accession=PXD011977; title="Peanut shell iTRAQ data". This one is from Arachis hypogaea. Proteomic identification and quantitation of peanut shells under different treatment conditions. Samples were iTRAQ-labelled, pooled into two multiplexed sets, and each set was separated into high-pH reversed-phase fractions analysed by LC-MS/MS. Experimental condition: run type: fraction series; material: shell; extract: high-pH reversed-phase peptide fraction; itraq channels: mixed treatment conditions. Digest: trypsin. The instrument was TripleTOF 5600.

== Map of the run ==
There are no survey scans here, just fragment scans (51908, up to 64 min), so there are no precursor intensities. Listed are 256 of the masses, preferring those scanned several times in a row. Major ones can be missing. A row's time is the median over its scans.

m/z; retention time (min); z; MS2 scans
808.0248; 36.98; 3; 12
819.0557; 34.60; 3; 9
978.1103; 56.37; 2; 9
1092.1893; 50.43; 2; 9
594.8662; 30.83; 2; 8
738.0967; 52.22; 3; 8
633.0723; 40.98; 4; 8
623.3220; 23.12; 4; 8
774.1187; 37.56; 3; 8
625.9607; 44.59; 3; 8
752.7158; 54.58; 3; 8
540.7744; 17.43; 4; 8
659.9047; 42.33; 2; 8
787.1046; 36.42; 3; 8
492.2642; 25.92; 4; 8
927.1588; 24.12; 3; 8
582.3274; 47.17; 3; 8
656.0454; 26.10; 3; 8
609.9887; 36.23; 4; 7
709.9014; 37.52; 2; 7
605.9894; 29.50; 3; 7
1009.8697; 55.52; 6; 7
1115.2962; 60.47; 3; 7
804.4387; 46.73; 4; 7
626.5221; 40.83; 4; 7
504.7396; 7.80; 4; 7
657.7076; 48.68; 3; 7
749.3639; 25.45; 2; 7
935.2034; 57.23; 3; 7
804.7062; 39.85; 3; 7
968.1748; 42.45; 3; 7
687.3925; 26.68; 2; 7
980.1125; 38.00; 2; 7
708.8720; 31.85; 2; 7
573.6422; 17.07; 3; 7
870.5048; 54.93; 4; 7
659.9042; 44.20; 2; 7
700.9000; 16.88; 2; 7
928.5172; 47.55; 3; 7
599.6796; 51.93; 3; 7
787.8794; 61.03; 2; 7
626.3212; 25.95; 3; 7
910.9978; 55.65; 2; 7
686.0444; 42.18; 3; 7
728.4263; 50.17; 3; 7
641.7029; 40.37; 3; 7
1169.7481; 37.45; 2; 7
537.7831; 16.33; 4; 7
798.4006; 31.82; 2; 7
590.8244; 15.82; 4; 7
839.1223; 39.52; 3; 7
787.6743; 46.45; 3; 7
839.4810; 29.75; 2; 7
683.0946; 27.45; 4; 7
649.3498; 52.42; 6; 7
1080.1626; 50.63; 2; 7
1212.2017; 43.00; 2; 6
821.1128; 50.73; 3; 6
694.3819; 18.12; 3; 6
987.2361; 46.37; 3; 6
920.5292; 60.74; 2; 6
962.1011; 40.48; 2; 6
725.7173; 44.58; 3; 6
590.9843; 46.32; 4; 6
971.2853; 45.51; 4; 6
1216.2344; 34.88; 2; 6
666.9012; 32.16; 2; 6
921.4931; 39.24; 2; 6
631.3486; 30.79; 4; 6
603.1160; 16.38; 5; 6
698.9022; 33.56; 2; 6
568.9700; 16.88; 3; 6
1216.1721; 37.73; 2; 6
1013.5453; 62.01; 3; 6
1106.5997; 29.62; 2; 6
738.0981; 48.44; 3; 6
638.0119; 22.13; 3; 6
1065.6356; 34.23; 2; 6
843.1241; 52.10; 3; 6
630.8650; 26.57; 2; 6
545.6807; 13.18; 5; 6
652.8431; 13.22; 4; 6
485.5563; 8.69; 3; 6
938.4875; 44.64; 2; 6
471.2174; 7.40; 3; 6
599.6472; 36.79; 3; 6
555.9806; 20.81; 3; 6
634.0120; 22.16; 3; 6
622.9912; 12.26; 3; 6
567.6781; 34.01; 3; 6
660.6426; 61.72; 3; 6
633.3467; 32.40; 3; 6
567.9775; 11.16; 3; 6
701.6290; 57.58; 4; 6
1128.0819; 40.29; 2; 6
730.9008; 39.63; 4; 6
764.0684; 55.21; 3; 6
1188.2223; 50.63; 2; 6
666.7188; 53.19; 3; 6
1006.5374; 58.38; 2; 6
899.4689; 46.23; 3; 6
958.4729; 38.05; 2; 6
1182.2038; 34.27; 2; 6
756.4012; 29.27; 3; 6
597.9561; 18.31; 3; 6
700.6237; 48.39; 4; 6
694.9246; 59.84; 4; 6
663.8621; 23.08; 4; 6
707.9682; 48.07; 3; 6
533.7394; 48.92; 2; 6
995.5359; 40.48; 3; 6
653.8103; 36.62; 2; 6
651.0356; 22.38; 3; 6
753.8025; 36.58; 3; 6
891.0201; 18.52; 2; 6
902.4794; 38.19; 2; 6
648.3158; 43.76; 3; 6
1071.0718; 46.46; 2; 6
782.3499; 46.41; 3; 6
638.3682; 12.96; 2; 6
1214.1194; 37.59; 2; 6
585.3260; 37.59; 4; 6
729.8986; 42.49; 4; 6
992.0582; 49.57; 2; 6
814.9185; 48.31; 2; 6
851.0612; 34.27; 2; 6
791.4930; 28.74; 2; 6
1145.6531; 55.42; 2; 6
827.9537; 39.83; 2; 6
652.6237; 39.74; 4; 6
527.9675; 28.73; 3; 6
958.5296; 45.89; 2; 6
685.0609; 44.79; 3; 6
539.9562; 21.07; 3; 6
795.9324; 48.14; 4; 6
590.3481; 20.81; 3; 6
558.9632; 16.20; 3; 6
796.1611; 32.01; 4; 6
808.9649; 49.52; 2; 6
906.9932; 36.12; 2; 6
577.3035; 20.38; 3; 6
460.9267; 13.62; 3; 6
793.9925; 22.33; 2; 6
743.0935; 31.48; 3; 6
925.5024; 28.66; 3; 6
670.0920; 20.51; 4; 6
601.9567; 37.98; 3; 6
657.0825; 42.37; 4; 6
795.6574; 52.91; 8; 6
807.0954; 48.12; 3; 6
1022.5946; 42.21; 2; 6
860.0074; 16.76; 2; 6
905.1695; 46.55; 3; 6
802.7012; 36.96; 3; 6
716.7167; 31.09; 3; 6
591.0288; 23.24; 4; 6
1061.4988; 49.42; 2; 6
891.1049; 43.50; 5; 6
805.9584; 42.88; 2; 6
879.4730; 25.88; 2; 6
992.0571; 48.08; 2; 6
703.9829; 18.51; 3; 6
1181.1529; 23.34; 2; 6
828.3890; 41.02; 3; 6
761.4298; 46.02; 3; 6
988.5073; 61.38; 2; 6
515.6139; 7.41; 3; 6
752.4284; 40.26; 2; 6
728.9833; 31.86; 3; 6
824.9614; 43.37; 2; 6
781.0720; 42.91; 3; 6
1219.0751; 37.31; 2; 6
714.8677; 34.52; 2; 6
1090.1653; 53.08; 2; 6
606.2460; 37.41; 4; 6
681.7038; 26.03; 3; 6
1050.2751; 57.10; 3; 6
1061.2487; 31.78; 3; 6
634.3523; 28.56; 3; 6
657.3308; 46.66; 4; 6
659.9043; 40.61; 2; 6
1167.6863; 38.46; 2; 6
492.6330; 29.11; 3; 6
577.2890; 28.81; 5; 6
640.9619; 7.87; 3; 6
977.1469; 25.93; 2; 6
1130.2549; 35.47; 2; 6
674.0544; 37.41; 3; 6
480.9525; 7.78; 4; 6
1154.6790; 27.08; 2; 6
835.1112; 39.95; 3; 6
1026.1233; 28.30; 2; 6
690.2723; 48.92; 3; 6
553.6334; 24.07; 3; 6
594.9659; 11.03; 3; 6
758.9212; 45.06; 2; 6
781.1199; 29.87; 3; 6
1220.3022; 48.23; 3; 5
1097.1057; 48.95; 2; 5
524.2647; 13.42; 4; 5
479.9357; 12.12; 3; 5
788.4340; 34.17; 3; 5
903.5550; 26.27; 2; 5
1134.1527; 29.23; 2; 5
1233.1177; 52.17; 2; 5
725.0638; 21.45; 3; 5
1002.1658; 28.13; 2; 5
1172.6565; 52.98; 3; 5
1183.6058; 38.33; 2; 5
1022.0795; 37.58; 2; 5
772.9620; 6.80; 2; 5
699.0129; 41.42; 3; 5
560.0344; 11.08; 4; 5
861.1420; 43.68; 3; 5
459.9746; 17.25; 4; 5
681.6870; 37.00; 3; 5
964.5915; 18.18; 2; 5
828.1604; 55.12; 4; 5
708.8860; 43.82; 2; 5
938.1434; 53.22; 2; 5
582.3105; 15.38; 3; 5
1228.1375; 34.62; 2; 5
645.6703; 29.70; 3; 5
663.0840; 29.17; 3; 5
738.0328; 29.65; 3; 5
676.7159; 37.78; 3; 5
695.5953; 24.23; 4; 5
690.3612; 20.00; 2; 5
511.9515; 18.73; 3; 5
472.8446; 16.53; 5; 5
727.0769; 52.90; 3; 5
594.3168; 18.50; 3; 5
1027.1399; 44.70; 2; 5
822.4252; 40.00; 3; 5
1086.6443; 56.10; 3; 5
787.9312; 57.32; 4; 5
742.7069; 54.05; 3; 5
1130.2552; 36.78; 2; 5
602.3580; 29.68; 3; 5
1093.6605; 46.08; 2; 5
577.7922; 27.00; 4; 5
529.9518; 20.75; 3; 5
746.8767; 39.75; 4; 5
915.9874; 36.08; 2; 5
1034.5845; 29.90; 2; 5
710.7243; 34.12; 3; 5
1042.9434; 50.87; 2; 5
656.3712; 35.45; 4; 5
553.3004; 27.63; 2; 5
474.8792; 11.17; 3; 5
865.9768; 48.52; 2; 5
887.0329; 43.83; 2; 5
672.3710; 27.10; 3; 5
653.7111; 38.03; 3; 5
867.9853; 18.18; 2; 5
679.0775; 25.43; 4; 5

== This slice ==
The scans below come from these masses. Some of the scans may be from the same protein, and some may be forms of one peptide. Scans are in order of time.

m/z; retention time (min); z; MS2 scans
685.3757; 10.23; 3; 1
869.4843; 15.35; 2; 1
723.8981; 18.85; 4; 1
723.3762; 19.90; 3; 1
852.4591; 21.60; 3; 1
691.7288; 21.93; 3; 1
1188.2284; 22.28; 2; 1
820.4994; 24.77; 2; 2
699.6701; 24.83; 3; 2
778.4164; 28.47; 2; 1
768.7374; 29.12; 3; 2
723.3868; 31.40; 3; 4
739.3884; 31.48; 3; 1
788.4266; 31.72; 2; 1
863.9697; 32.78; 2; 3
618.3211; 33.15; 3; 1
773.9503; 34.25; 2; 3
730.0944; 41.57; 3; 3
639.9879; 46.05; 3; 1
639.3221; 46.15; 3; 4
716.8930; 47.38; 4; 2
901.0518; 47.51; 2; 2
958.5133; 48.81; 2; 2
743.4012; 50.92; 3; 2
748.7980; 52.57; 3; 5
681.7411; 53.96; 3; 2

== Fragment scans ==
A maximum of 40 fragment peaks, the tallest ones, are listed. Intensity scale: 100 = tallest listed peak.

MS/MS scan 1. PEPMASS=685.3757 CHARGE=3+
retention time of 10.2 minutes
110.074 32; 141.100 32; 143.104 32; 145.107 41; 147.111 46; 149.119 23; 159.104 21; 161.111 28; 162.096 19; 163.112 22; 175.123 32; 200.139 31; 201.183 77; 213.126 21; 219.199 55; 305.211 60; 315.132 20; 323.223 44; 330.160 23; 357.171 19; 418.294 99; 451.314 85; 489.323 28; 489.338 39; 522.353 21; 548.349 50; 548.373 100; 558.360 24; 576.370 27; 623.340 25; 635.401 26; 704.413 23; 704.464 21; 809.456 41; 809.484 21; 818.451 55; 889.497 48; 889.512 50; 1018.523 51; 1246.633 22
Top hit: (+304.21)-IASQNAENLSSSPK(+304.21) (0.99)
Protein: MI domain-containing protein (Ahy_B01g054119, A0A445ATC1)
Assignments: [(548.373, "y2+"), (418.294, "b1+"), (451.314, "y1+"), (305.211, "intact tag"), (889.512, "b6+"), (809.456, "y5+"), (489.338, "b2+"), (576.370, "b3+"), (635.401, "y3+"), (558.360, "b3-H2O+"), (704.413, "b4+")]

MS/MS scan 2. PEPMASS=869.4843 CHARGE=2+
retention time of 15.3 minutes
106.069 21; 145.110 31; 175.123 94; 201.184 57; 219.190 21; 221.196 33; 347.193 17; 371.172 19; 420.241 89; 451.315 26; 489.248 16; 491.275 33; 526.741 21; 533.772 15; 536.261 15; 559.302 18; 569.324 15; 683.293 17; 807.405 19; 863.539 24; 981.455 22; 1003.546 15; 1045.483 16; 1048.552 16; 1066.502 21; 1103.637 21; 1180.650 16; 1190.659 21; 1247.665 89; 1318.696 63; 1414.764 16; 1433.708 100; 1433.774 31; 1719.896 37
Top hit: not identified

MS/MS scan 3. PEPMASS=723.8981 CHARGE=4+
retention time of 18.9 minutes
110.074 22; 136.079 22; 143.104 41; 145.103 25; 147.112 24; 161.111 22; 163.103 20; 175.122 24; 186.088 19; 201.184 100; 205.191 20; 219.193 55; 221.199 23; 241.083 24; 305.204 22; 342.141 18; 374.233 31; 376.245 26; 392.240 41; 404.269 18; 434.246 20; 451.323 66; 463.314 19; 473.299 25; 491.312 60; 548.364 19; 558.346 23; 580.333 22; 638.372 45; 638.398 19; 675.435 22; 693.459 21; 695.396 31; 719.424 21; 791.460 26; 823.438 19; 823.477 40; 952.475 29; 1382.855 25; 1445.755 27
Top hit: (+304.21)-SVFGQEETQQAAADK(+304.21)LEK(+304.21) picked at isotope +1 (0.65); alternatively (+304.21)-SVFGQEETQ(+0.98)QAAADK(+304.21)LEK(+304.21) (0.10); alternatively (+304.21)-SVFGQ(+0.98)EETQQAAADK(+304.21)LEK(+304.21) (0.05)
Protein: ArsA/GET3 Anion-transporting ATPase-like domain-containing protein (Ahy_B09g098931, A0A444XSM9)
Assignments for the first candidate: [(451.323, "y1+"), (491.312, "b2+"), (638.372, "b3+"), (392.240, "b1+"), (823.477, "b5+"), (695.396, "b4+"), (791.460, "y9++"), (473.299, "b2-H2O+"), (1382.855, "y7+"), (675.435, "y3-H2O+"), (463.314, "a2+")]

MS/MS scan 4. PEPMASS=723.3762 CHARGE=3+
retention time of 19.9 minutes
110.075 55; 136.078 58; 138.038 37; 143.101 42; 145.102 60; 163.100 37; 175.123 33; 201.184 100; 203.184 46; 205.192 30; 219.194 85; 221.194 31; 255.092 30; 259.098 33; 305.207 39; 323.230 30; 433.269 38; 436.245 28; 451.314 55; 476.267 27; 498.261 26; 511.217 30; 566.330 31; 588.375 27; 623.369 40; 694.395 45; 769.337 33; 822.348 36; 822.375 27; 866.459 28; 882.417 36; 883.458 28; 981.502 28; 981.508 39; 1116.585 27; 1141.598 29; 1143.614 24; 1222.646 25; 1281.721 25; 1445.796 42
Top hit: (+304.21)-MM(+15.99)EGIVATSYAAGDK(+304.21) (0.80); alternatively (+304.21)-M(+15.99)MEGIVATSYAAGDK(+304.21) (0.10)
Protein: H/ACA ribonucleoprotein complex subunit (Ahy_A06g029261, A0A445CT06)
Assignments for the first candidate: [(136.078, "Y immonium"), (451.314, "y1+"), (694.395, "y4+"), (623.369, "y3+"), (981.508, "b6+"), (436.245, "b1+"), (1116.585, "y8+")]

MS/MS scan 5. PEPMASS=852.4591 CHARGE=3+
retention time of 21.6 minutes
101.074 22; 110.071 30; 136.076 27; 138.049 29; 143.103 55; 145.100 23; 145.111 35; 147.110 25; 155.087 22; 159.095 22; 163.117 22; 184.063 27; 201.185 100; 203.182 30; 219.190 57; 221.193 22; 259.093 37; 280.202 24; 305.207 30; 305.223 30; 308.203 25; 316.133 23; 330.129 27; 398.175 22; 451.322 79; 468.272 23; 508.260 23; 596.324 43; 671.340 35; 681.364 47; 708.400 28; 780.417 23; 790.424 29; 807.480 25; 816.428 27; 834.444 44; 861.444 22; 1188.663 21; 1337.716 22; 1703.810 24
Top hit: (+304.21)-YQHTPPIMSMEEVEQK(+304.21) (0.90)
Protein: Methyltransferase type 11 domain-containing protein (Ahy_A06g026880, A0A445CM06)
Assignments: [(451.322, "y1+"), (834.444, "b4+"), (596.324, "b2+"), (671.340, "b9-H2O++"), (110.071, "H immonium"), (816.428, "b4-H2O+"), (136.076, "Y immonium"), (807.480, "y4+"), (468.272, "b1+"), (861.444, "y12++")]

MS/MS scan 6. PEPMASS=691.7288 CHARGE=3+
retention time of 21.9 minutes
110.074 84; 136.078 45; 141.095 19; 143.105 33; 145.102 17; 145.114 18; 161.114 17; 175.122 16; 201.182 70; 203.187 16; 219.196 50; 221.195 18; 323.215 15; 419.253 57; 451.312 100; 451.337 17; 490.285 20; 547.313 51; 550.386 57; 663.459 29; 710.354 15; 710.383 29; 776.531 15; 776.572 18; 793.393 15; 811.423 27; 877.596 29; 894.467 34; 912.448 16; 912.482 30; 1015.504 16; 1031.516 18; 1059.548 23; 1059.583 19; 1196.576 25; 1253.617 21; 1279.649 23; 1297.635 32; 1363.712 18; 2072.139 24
Top hit: (+304.21)-NAGYTTFHTLIVK(+304.21) (0.99)
Protein: Acid phosphatase (Ahy_A09g046409, A0A445BPP0)
Assignments: [(451.312, "y1+"), (110.074, "H immonium"), (419.253, "b1+"), (550.386, "y2+"), (547.313, "b3+"), (136.078, "Y immonium"), (894.467, "b6-H2O+"), (1297.635, "b9+"), (912.482, "b6+"), (663.459, "y3+"), (710.383, "b4+"), (877.596, "y5+"), (811.423, "b5+"), (1059.548, "b7+"), (1279.649, "b9-H2O+"), (490.285, "b2+")]

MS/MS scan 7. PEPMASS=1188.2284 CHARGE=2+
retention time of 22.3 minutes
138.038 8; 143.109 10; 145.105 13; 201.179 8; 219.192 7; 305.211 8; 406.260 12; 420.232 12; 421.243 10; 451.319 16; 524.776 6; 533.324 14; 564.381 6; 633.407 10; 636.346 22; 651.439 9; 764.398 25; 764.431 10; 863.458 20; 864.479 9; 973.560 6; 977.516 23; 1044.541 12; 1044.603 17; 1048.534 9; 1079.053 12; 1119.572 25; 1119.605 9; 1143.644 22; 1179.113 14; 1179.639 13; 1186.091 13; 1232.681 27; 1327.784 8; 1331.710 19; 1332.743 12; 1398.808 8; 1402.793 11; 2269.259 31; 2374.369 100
Top hit: unassigned

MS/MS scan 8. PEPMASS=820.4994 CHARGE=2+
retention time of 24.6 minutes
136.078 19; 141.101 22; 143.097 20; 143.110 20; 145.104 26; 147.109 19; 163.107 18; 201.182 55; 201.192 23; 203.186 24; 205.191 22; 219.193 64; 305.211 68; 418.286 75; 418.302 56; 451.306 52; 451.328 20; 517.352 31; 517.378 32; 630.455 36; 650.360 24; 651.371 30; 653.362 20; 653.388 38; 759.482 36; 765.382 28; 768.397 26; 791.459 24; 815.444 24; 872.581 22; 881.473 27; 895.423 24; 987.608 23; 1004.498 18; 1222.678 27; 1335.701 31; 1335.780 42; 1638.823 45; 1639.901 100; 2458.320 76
Top hit: (+304.21)-IVLELN(+0.98)SDK(+304.21) (0.99)
Protein: protein disulfide-isomerase (Ahy_A07g037335, A0A444Y916)
Assignments: [(418.302, "b1+"), (653.388, "y3+"), (630.455, "b3+"), (759.482, "b4+"), (517.378, "b2+"), (1222.678, "y8+"), (881.473, "y5+"), (768.397, "y4+"), (987.608, "b6+"), (872.581, "b5+"), (451.328, "y1+")]

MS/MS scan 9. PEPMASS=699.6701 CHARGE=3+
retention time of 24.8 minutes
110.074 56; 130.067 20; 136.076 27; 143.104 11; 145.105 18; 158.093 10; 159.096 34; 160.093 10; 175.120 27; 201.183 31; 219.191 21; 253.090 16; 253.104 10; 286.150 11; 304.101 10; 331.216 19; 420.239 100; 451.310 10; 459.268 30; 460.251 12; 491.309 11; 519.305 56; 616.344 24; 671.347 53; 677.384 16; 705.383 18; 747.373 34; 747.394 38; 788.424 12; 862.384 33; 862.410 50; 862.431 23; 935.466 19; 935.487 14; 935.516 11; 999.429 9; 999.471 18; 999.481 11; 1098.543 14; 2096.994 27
Top hit: (+304.21)-DVWTEYHDMGVEGVR (0.99)
Protein: phospholipid:diacylglycerol acyltransferase (Ahy_B09g095821, A0A444XGI9)
Assignments: [(420.239, "b1+"), (519.305, "b2+"), (110.074, "H immonium"), (862.410, "y8+"), (747.373, "y7+"), (136.076, "Y immonium"), (175.120, "y1+"), (2096.994, "precursor+"), (616.344, "y6+"), (999.471, "y9+"), (705.383, "b3+"), (677.384, "a3+"), (935.487, "b5+"), (1098.543, "b6+"), (788.424, "b4-H2O+"), (460.251, "y4+"), (491.309, "a2+"), (158.093, "y1-NH3+")]

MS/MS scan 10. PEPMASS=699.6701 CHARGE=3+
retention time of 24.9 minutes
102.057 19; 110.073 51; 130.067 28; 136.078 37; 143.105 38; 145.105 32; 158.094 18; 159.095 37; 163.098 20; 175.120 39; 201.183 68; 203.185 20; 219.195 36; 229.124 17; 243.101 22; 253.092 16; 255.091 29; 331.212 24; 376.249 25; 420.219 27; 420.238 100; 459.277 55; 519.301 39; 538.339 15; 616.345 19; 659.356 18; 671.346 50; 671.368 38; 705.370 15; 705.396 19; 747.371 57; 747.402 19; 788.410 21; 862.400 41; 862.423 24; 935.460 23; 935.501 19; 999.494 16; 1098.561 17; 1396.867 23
Same precursor as scan 9 and at about the same time. Recurring here: scan 9's b1+, b2+, b3+, b6+, y1+, y6+, y7+ and y8+.
Top hit: (+304.21)-DVWTEYHDMGVEGVR (0.99)
Protein: phospholipid:diacylglycerol acyltransferase (Ahy_B09g095821, A0A444XGI9)
Assignments: [(420.238, "b1+"), (747.371, "y7+"), (110.073, "H immonium"), (862.400, "y8+"), (175.120, "y1+"), (519.301, "b2+"), (136.078, "Y immonium"), (331.212, "y3+"), (935.460, "b5+"), (788.410, "b4-H2O+"), (616.345, "y6+"), (705.396, "b3+"), (158.094, "y1-NH3+"), (1098.561, "b6+"), (253.092, "internal HD")]

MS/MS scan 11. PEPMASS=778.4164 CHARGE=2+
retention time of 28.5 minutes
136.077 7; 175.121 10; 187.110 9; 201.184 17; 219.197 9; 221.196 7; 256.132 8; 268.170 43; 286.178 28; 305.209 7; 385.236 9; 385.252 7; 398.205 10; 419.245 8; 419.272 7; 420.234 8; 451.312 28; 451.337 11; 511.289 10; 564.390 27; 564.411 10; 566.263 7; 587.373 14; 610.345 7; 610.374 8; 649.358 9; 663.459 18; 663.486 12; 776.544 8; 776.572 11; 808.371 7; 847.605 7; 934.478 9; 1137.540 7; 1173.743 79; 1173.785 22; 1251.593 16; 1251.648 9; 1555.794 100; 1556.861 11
Top hit: (+304.21)-NMVVIEFEDR (0.75)
Protein: Amine oxidase (Ahy_B03g068718, A0A445AAM6), if the peptide is right
Assignments: [(1555.794, "precursor+"), (175.121, "y1+"), (649.358, "b3+"), (419.245, "b1+"), (305.209, "intact tag"), (566.263, "y4+"), (1137.540, "y9+"), (808.371, "y6+")]

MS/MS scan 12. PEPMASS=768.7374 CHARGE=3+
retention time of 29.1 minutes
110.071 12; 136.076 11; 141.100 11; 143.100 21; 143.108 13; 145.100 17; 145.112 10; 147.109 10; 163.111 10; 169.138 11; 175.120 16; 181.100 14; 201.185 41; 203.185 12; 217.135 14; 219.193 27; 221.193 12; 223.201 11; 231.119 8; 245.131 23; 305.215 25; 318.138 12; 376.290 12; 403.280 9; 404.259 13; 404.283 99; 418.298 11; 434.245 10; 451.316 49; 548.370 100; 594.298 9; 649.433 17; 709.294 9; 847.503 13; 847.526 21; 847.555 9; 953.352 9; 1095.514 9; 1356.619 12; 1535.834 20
Top hit: (+304.21)-VPFFSDDEDTPTTPK(+304.21) (0.90)
Protein: Nucleoporin autopeptidase (Ahy_B05g075683, A0A444Z1T3)
Assignments: [(548.370, "y2+"), (404.283, "b1+"), (451.316, "y1+"), (305.215, "intact tag"), (847.526, "y5+"), (376.290, "a1+"), (1356.619, "b9+")]

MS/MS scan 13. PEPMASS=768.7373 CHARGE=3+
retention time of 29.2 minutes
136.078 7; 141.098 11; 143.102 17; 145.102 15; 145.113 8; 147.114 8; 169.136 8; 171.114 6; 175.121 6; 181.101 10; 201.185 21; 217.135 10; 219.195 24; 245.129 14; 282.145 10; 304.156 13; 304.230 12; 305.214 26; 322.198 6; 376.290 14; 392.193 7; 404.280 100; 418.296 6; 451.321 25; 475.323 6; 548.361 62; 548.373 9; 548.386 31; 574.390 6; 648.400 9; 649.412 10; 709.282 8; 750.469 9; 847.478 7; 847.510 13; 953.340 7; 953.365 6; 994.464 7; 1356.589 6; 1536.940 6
The same precursor as scan 12 and at about the same time. Shared peaks include scan 12's b1+, y1+, y2+ and y5+.
Top hit: (+304.21)-VPFFSDDEDTPTTPK(+304.21) (0.99)
Protein: Nucleoporin autopeptidase (Ahy_B05g075683, A0A444Z1T3)
Assignments: [(404.280, "b1+"), (305.214, "intact tag"), (451.321, "y1+"), (376.290, "a1+"), (847.510, "y5+"), (649.412, "y3+"), (648.400, "b3+"), (750.469, "y4+"), (548.373, "y2+"), (709.282, "internal PFFSDD")]

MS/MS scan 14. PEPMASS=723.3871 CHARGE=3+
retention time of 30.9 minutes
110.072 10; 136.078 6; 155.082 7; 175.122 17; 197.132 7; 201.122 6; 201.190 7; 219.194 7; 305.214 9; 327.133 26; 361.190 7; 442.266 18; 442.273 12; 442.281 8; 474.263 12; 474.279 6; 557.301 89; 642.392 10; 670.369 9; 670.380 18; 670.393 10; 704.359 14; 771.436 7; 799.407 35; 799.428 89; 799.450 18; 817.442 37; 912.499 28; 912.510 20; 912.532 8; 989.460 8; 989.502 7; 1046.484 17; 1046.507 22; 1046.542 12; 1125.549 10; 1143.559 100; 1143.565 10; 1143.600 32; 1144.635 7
Top hit: (+304.21)-HDLELLPGGDLTEIGER (0.99)
Protein: ABC-type xenobiotic transporter (Ahy_A10g051313, A0A445BCC1)
Assignments: [(557.301, "b2+"), (799.428, "b4+"), (817.442, "y7+"), (327.133, "internal PGGD"), (1046.507, "y10+"), (912.510, "b5+"), (670.380, "b3+"), (175.122, "y1+"), (704.359, "y6+"), (442.273, "b1+"), (474.263, "y4+"), (1143.565, "y11+"), (110.072, "H immonium"), (1125.549, "y11-H2O+"), (642.392, "a3+"), (305.214, "intact tag"), (989.502, "y9+"), (771.436, "a4+"), (155.082, "internal PG"), (361.190, "y3+")]

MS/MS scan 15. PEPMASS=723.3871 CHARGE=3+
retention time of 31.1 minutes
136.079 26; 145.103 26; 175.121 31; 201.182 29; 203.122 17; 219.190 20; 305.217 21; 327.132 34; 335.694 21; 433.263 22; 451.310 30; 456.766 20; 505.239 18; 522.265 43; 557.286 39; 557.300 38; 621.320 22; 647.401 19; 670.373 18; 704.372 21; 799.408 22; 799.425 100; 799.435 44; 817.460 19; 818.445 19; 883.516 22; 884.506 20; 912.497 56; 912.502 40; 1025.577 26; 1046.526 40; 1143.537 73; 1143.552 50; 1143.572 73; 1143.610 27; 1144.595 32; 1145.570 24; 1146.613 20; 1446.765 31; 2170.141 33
Same precursor as scan 14 and at about the same time. Recurring here: scan 14's b2+, b3+, b4+, b5+, y1+, y10+ and y11+.
Top hit: (+304.21)-HDLELLPGGDLTEIGER (0.90)
Protein: ABC-type xenobiotic transporter (Ahy_A10g051313, A0A445BCC1)
Assignments: [(799.425, "b4+"), (1143.572, "y11+"), (799.435, "y7-H2O+"), (1046.526, "y10+"), (912.502, "b5+"), (557.300, "b2+"), (327.132, "internal PGGD"), (175.121, "y1+"), (1446.765, "b11-H2O+"), (1025.577, "b6+"), (335.694, "b3++"), (456.766, "b5++"), (670.373, "b3+")]

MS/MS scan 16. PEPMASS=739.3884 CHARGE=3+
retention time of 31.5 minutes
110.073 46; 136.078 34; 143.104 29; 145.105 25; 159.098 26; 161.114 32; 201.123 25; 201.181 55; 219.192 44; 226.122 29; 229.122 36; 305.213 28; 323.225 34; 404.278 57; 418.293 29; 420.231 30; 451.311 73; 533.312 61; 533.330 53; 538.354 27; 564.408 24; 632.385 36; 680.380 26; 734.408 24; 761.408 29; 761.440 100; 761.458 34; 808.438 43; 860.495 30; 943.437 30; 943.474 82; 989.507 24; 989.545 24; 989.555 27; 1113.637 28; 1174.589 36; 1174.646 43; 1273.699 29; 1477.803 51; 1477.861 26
Top hit: (+304.21)-VEVEVEANVPQYAHLNT (0.99)
Protein: RCC1-like domain-containing protein (Ahy_B03g063750, A0A444ZXX3)
Assignments: [(761.440, "b4+"), (943.474, "y8+"), (404.278, "b1+"), (533.330, "b2+"), (110.073, "H immonium"), (1174.646, "b8+"), (632.385, "b3+"), (136.078, "Y immonium"), (860.495, "b5+"), (1273.699, "b9+"), (305.213, "intact tag"), (989.545, "b6+")]

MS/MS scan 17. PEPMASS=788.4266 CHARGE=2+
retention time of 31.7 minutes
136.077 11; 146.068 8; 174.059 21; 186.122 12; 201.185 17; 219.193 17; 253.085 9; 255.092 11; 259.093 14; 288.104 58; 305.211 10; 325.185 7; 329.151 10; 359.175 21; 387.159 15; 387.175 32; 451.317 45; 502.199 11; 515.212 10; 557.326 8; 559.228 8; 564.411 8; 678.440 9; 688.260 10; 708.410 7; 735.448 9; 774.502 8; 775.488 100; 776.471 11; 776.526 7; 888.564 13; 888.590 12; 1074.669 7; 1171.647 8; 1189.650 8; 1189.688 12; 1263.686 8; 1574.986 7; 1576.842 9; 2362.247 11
Top hit: (+42.01)-MNVDGELPNIK(+304.21) (0.99)
Protein: Signal recognition particle 19 kDa protein (Ahy_B01g056470, A0A445AYY7)
Assignments: [(775.488, "y4+"), (288.104, "b2+"), (451.317, "y1+"), (387.175, "b3+"), (174.059, "b1+"), (359.175, "a3+"), (1189.688, "y8+"), (888.590, "y5+"), (502.199, "b4+"), (329.151, "internal NVD"), (688.260, "b6+"), (678.440, "y3+"), (564.411, "y2+"), (559.228, "b5+"), (1171.647, "y8-H2O+"), (1074.669, "y7+")]

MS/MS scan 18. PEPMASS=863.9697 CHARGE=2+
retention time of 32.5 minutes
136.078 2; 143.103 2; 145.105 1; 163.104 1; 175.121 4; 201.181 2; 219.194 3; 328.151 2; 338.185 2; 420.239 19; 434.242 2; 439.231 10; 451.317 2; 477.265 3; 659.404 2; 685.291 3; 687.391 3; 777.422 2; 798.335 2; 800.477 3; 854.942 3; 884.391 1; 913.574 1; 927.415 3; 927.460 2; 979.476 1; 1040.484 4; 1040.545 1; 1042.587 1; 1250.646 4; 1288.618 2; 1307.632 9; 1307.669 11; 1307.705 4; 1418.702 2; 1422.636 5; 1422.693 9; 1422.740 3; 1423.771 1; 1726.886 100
Top hit: (+304.21)-N(+0.98)GPIILEMDTYR (0.90)
Protein: Pyruvate dehydrogenase E1 component subunit alpha (Ahy_A03g011010, A0A444ZV61)
Assignments: [(420.239, "b1+"), (1307.669, "y11+"), (439.231, "y3+"), (175.121, "y1+"), (1250.646, "y10+"), (477.265, "b2+"), (800.477, "b5+"), (687.391, "b4+"), (685.291, "y5+"), (927.415, "y7+"), (854.942, "precursor-H2O++"), (136.078, "Y immonium"), (659.404, "a4+"), (338.185, "y2+"), (913.574, "b6+")]

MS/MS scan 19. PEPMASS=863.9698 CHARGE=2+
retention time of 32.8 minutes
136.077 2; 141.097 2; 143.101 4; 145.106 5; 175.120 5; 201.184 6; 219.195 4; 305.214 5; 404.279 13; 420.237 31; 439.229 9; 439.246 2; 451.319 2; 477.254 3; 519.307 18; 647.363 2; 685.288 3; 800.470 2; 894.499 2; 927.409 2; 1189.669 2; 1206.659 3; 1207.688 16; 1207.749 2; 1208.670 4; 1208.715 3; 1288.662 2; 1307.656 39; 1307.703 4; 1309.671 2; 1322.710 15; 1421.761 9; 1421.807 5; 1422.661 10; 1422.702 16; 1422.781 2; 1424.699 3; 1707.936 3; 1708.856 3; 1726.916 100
The same precursor as scan 18 and at about the same time. Shared peaks include that scan's b1+, b2+, b5+, y1+, y3+, y5+, y7+ and y11+.
Top hit: (+304.21)-N(+0.98)GPIILEMDTYR (0.55)
Protein: Pyruvate dehydrogenase E1 component subunit alpha (Ahy_A03g011010, A0A444ZV61), if the peptide is right
Assignments: [(1307.656, "y11+"), (420.237, "b1+"), (439.229, "y3+"), (175.120, "y1+"), (685.288, "y5+"), (477.254, "b2+"), (136.077, "Y immonium"), (800.470, "b5+"), (1288.662, "b9+"), (927.409, "y7+")]

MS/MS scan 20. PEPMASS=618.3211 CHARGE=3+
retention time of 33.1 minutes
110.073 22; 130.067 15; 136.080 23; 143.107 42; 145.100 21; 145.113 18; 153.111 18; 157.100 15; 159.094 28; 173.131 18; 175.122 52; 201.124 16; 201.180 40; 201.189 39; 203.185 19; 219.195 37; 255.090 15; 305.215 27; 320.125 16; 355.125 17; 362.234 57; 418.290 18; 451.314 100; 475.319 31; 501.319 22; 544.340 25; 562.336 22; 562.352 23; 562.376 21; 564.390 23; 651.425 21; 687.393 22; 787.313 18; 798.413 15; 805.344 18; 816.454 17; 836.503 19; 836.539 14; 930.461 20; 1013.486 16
Top hit: (+304.21)-GISLTM(+15.99)DQWNVLR (0.99)
Protein: Transcriptional coactivator p15 (PC4) C-terminal domain-containing protein (Ahy_B08g089276, A0A444XX52)
Assignments: [(362.234, "b1+"), (175.122, "y1+"), (475.319, "b2+"), (159.094, "W immonium"), (305.215, "intact tag"), (544.340, "b3-H2O+"), (562.352, "b3+"), (501.319, "y4+"), (687.393, "y5+"), (798.413, "y6-NH3+")]

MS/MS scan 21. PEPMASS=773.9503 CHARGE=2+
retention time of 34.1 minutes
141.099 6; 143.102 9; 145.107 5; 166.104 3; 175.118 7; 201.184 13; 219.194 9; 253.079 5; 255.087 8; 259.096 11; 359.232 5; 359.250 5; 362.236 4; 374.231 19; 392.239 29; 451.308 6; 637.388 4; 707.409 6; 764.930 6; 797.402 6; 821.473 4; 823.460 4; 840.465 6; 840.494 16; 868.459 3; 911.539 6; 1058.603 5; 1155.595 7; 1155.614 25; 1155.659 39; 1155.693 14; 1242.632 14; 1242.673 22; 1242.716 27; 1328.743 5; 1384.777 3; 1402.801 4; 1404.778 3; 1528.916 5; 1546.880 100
Top hit: (+304.21)-SPFAPALAEALR (0.90)
Protein: Calcium homeostasis endoplasmic reticulum protein (Ahy_B08g089546, A0A444XY72)
Assignments: [(1155.659, "y11+"), (392.239, "b1+"), (840.494, "y8+"), (175.118, "y1+"), (911.539, "y9+"), (707.409, "b4+"), (764.930, "precursor-H2O++"), (1058.603, "y10+"), (823.460, "y8-NH3+")]

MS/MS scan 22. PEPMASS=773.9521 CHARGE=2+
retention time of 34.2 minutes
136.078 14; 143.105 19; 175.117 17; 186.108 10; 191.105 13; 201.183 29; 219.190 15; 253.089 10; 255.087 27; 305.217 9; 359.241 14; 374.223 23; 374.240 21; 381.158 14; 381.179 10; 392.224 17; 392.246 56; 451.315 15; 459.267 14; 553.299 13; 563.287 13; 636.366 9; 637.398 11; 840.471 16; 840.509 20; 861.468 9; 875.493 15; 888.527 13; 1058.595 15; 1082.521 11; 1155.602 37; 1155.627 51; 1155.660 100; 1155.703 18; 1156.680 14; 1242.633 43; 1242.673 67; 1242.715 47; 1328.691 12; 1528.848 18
The same precursor as scan 21 and at about the same time. Shared peaks include scan 21's b1+, y1+, y8+, y10+ and y11+.
Top hit: (+304.21)-SPFAPALAEALR (0.99)
Protein: Calcium homeostasis endoplasmic reticulum protein (Ahy_B08g089546, A0A444XY72)
Assignments: [(1155.660, "y11+"), (392.246, "b1+"), (840.509, "y8+"), (175.117, "y1+"), (875.493, "b6+"), (1058.595, "y10+"), (359.241, "y3+"), (553.299, "internal PALAEA"), (636.366, "b3+")]

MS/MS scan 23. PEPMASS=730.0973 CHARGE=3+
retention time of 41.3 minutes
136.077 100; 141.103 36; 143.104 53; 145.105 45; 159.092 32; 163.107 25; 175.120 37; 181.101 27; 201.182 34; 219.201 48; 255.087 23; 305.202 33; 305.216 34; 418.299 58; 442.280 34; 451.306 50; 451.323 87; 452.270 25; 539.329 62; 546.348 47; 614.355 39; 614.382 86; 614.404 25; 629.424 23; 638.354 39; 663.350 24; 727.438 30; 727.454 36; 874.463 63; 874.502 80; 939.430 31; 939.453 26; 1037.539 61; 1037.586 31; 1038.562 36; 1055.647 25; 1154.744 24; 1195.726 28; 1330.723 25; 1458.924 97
Top hit: (+304.21)-LQVNDYPTLLLYK(+304.21) (0.99)
Protein: protein disulfide-isomerase (Ahy_A07g037335, A0A444Y916)
Assignments: [(136.077, "Y immonium"), (451.323, "y1+"), (614.382, "y2+"), (874.502, "b5+"), (1037.539, "b6+"), (418.299, "b1+"), (546.348, "b2+"), (727.454, "y3+"), (1330.723, "b9-H2O+")]

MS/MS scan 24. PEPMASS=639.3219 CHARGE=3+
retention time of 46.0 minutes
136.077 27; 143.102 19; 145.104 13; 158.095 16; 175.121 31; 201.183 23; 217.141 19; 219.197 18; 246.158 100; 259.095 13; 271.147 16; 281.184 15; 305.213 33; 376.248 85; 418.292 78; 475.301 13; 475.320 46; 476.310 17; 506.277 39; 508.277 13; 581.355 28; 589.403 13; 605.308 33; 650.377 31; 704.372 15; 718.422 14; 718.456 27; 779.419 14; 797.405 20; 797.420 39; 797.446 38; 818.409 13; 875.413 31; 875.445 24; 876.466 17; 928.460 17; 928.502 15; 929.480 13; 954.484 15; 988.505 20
Top hit: (+304.21)-IYSEMIGNVMIDAR (0.99)
Protein: Phosphofructokinase domain-containing protein (Ahy_B01g056073, A0A445AXV1)
Assignments: [(246.158, "y2+"), (418.292, "b1+"), (797.446, "b4+"), (305.213, "intact tag"), (605.308, "y5+"), (175.121, "y1+"), (650.377, "b3-H2O+"), (581.355, "b2+"), (136.077, "Y immonium"), (875.445, "y8+"), (988.505, "y9+"), (928.460, "b5+"), (158.095, "y1-NH3+"), (704.372, "y6+"), (779.419, "b4-H2O+"), (818.409, "y7+")]

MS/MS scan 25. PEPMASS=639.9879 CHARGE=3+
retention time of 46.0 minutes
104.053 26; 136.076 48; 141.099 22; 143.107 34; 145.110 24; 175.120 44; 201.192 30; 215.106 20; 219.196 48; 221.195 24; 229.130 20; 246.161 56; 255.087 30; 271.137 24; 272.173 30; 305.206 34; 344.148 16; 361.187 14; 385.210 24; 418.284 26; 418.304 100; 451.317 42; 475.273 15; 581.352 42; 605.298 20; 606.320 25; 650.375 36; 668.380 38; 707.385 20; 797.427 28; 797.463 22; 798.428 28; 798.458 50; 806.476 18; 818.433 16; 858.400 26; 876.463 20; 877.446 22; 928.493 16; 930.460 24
Top hit: (+304.21)-IYSEMIGNVM(+15.99)VDAR (0.90); alternatively (+304.21)-IYSEM(+15.99)IGNVMVDAR (0.10)
Protein: a variant or close relative of Phosphofructokinase domain-containing protein (Ahy_B01g056073, A0A445AXV1)
Assignments for the first candidate: [(418.304, "b1+"), (246.161, "y2+"), (136.076, "Y immonium"), (175.120, "y1+"), (581.352, "b2+"), (668.380, "b3+"), (650.375, "b3-H2O+"), (798.428, "b4+ 13C"), (797.427, "b4+"), (104.053, "M immonium"), (229.130, "y2-NH3+"), (928.493, "b5+"), (361.187, "y3+")]

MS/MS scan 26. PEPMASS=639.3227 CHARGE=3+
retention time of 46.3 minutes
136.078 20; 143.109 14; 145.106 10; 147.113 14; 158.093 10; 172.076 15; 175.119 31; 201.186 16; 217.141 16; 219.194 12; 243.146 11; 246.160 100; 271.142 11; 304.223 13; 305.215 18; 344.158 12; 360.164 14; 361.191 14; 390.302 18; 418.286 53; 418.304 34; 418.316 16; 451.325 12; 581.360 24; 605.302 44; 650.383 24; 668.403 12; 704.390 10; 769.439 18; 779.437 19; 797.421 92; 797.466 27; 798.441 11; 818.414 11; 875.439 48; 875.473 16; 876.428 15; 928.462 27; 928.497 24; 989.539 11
The same precursor as scan 24 and at about the same time. Shared peaks include that scan's b2+, b5+, y1+, y2+, y5+, y7+ and y8+.
Top hit: (+304.21)-IYSEMIGNVMIDAR (0.99)
Protein: Phosphofructokinase domain-containing protein (Ahy_B01g056073, A0A445AXV1)
Assignments: [(246.160, "y2+"), (797.421, "b4+"), (875.439, "y8+"), (605.302, "y5+"), (418.304, "b1+"), (175.119, "y1+"), (928.462, "b5+"), (650.383, "b3-H2O+"), (581.360, "b2+"), (136.078, "Y immonium"), (779.437, "b4-H2O+"), (390.302, "a1+"), (305.215, "intact tag"), (769.439, "a4+"), (668.403, "b3+"), (344.158, "y3-NH3+"), (818.414, "y7+"), (271.142, "internal GNV"), (158.093, "y1-NH3+"), (704.390, "y6+")]

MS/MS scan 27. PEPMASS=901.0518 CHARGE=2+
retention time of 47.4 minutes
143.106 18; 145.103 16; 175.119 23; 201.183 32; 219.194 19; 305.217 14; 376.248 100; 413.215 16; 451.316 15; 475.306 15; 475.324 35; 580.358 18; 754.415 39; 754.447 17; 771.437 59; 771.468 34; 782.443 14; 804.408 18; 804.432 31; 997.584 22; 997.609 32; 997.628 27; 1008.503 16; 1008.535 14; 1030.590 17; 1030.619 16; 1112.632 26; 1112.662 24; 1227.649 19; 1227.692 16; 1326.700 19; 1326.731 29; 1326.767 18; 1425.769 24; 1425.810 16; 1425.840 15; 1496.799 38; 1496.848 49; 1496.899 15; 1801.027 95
Top hit: (+304.21)-AVVDDILPPAFLAR (0.99)
Protein: MI domain-containing protein (Ahy_B01g054119, A0A445ATC1)
Assignments: [(376.248, "b1+"), (771.437, "y7+"), (754.415, "y7-NH3+"), (475.324, "b2+"), (804.432, "b5+"), (1326.731, "y12+"), (997.628, "y9+"), (1112.632, "y10+"), (175.119, "y1+"), (413.215, "internal PPAF"), (1425.810, "y13+"), (1030.619, "b7+"), (1227.692, "y11+")]

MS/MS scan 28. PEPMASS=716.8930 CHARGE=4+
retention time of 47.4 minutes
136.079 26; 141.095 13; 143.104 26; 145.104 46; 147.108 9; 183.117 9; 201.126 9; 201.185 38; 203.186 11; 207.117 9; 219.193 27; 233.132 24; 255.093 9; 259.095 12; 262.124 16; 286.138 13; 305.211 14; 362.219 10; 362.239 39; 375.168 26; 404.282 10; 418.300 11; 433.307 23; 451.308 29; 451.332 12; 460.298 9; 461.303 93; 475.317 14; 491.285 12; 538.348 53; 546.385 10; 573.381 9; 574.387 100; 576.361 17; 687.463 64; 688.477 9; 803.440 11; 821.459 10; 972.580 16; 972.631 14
Top hit: (+304.21)-GVIILGDAPYNFGYLNSDISK(+304.21) (0.90)
Protein: Peptidase A1 domain-containing protein (Ahy_A09g043452, A0A445BI98)
Assignments: [(574.387, "b3+"), (461.303, "b2+"), (687.463, "b4+"), (538.348, "y2+"), (362.239, "b1+"), (375.168, "internal PYN"), (433.307, "a2+"), (305.211, "intact tag"), (286.138, "internal LGD"), (546.385, "a3+")]

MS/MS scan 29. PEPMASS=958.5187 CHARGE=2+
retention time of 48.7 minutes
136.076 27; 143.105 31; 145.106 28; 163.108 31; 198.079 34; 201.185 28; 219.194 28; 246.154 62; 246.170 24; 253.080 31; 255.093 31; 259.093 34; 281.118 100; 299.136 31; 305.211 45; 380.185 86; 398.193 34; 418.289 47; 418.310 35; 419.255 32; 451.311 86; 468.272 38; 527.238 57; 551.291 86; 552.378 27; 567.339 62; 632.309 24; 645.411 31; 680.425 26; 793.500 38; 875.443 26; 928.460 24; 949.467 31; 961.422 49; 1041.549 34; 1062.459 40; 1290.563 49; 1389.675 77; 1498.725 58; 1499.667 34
The same neutral mass as scan 26, at another charge, but 2 min later. Shared peaks include scan 26's b5+, y2+ and y8+.
Top hit: (+304.21)-IYSEMIGNVMIDAR (0.90)
Protein: Phosphofructokinase domain-containing protein (Ahy_B01g056073, A0A445AXV1)
Assignments: [(551.291, "y10-H2O++"), (246.154, "y2+"), (1498.725, "y13+"), (418.289, "b1+"), (305.211, "intact tag"), (1041.549, "b6+"), (949.467, "precursor-H2O++"), (136.076, "Y immonium"), (875.443, "y8+"), (928.460, "b5+")]

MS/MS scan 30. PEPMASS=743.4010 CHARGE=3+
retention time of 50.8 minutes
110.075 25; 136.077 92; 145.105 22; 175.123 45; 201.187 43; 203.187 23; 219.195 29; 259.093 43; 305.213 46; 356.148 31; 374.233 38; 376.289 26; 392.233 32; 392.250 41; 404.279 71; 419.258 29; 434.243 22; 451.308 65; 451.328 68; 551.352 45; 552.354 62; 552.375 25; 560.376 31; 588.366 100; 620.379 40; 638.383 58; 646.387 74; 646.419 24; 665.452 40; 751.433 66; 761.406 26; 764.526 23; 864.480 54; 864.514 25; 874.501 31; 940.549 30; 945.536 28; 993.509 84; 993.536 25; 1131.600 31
Top hit: (+304.21)-SPVYAQFGEALN(+0.98)GLSTIR (0.90)
Protein: ABC-type xenobiotic transporter (Ahy_A10g051313, A0A445BCC1)
Assignments: [(588.366, "b3+"), (136.077, "Y immonium"), (646.387, "y6+"), (751.433, "b4+"), (305.213, "intact tag"), (392.250, "b1+"), (874.501, "y8+"), (1131.600, "y11+"), (560.376, "a3+"), (945.536, "y9+"), (761.406, "y7+")]

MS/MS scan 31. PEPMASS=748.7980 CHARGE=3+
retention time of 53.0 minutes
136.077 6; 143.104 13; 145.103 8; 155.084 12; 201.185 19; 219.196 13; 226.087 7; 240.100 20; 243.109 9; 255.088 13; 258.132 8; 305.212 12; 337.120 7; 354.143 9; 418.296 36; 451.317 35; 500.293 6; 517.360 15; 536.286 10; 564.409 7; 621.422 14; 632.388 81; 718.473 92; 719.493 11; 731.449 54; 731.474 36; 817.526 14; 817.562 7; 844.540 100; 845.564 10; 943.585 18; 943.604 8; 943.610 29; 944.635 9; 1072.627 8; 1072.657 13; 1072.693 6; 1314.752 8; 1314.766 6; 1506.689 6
Top hit: (+304.21)-IVDVLVEQNIVPGIK(+304.21) (0.99)
Protein: Fructose-bisphosphate aldolase (Ahy_A03g016351, A0A445E302)
Assignments: [(844.540, "b5+"), (718.473, "y4+"), (632.388, "b3+"), (731.449, "b4+"), (418.296, "b1+"), (451.317, "y1+"), (943.610, "b6+"), (517.360, "b2+"), (621.422, "y3+"), (1072.657, "b7+"), (305.212, "intact tag"), (243.109, "internal QN"), (1314.752, "b9+"), (564.409, "y2+")]

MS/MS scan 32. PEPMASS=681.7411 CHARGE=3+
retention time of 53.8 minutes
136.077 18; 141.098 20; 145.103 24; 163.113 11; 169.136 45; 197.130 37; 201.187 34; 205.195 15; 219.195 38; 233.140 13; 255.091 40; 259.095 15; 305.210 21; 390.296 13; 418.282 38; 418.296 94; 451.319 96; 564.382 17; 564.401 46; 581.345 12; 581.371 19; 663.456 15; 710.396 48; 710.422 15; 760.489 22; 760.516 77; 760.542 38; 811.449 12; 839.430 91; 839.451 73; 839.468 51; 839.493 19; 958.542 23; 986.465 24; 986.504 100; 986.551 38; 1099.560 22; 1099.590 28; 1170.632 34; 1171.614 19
Top hit: (+304.21)-IYEEFLAIPVIK(+304.21) (0.99)
Protein: proline--tRNA ligase (Ahy_B06g080798, A0A444YJ19)
Assignments: [(986.504, "b5+"), (451.319, "y1+"), (418.296, "b1+"), (760.516, "y4+"), (839.451, "b4+"), (710.396, "b3+"), (564.401, "y2+"), (197.130, "internal PV"), (1170.632, "b7+"), (1099.590, "b6+"), (305.210, "intact tag"), (581.371, "b2+"), (136.077, "Y immonium"), (390.296, "a1+"), (811.449, "a4+")]

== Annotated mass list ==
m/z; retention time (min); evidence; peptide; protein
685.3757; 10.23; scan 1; (+304.21)-IASQNAENLSSSPK(+304.21); MI domain-containing protein (A0A445ATC1)
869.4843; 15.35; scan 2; no label; -
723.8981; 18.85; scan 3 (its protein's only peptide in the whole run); (+304.21)-SVFGQEETQQAAADK(+304.21)LEK(+304.21) picked at isotope +1 (uncertain); ArsA/GET3 Anion-transporting ATPase-like domain-containing protein (A0A444XSM9) (rests on one peptide)
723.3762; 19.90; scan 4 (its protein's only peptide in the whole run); (+304.21)-MM(+15.99)EGIVATSYAAGDK(+304.21) (site uncertain); H/ACA ribonucleoprotein complex subunit (A0A445CT06) (rests on one peptide)
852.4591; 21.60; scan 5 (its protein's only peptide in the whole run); (+304.21)-YQHTPPIMSMEEVEQK(+304.21); Methyltransferase type 11 domain-containing protein (A0A445CM06) (rests on one peptide)
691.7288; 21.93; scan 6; (+304.21)-NAGYTTFHTLIVK(+304.21); Acid phosphatase (A0A445BPP0)
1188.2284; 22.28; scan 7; no label; -
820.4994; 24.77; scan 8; (+304.21)-IVLELN(+0.98)SDK(+304.21); protein disulfide-isomerase (A0A444Y916)
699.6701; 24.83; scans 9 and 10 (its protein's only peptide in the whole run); (+304.21)-DVWTEYHDMGVEGVR; phospholipid:diacylglycerol acyltransferase (A0A444XGI9) (rests on one peptide)
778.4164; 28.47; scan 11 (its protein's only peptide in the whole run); (+304.21)-NMVVIEFEDR (uncertain); Amine oxidase (A0A445AAM6), if the peptide is right (rests on one peptide)
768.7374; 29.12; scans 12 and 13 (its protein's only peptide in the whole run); (+304.21)-VPFFSDDEDTPTTPK(+304.21); Nucleoporin autopeptidase (A0A444Z1T3) (rests on one peptide)
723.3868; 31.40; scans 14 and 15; (+304.21)-HDLELLPGGDLTEIGER; ABC-type xenobiotic transporter (A0A445BCC1)
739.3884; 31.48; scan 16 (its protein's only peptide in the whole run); (+304.21)-VEVEVEANVPQYAHLNT; RCC1-like domain-containing protein (A0A444ZXX3) (rests on one peptide)
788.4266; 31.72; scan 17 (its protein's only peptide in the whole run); (+42.01)-MNVDGELPNIK(+304.21); Signal recognition particle 19 kDa protein (A0A445AYY7) (rests on one peptide)
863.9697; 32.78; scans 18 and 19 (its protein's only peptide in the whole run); (+304.21)-N(+0.98)GPIILEMDTYR; Pyruvate dehydrogenase E1 component subunit alpha (A0A444ZV61) (rests on one peptide)
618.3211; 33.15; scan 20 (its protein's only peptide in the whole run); (+304.21)-GISLTM(+15.99)DQWNVLR; Transcriptional coactivator p15 (PC4) C-terminal domain-containing protein (A0A444XX52) (rests on one peptide)
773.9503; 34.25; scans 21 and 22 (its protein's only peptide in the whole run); (+304.21)-SPFAPALAEALR; Calcium homeostasis endoplasmic reticulum protein (A0A444XY72) (rests on one peptide)
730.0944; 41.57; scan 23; (+304.21)-LQVNDYPTLLLYK(+304.21); protein disulfide-isomerase (A0A444Y916)
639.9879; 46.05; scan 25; (+304.21)-IYSEMIGNVM(+15.99)VDAR (site uncertain); a variant or close relative of Phosphofructokinase domain-containing protein (A0A445AXV1)
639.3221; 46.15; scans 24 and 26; (+304.21)-IYSEMIGNVMIDAR; Phosphofructokinase domain-containing protein (A0A445AXV1)
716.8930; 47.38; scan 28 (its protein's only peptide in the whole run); (+304.21)-GVIILGDAPYNFGYLNSDISK(+304.21); Peptidase A1 domain-containing protein (A0A445BI98) (rests on one peptide)
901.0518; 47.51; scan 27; (+304.21)-AVVDDILPPAFLAR; MI domain-containing protein (A0A445ATC1)
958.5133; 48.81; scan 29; (+304.21)-IYSEMIGNVMIDAR; Phosphofructokinase domain-containing protein (A0A445AXV1)
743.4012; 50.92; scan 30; (+304.21)-SPVYAQFGEALN(+0.98)GLSTIR; ABC-type xenobiotic transporter (A0A445BCC1)
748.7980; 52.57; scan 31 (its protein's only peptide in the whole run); (+304.21)-IVDVLVEQNIVPGIK(+304.21); Fructose-bisphosphate aldolase (A0A445E302) (rests on one peptide)
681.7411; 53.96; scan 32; (+304.21)-IYEEFLAIPVIK(+304.21); proline--tRNA ligase (A0A444YJ19)

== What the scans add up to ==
- Scans 1 and 27: 2 peptides of MI domain-containing protein (Ahy_B01g054119, A0A445ATC1). These scans cover residues 18-31 and 229-242 of its 954 residues.
- Scans 8 and 23: 2 peptides of protein disulfide-isomerase (Ahy_A07g037335, A0A444Y916). These scans cover residues 83-91 and 491-503 of its 541 residues.
- Scans 14, 15 and 30: 2 peptides of ABC-type xenobiotic transporter (Ahy_A10g051313, A0A445BCC1). These scans cover residues 727-743 and 1094-1111 of its 1624 residues.
- Scans 24, 25, 26 and 29: 2 peptides of Phosphofructokinase domain-containing protein (Ahy_B01g056073, A0A445AXV1) or of its close relatives.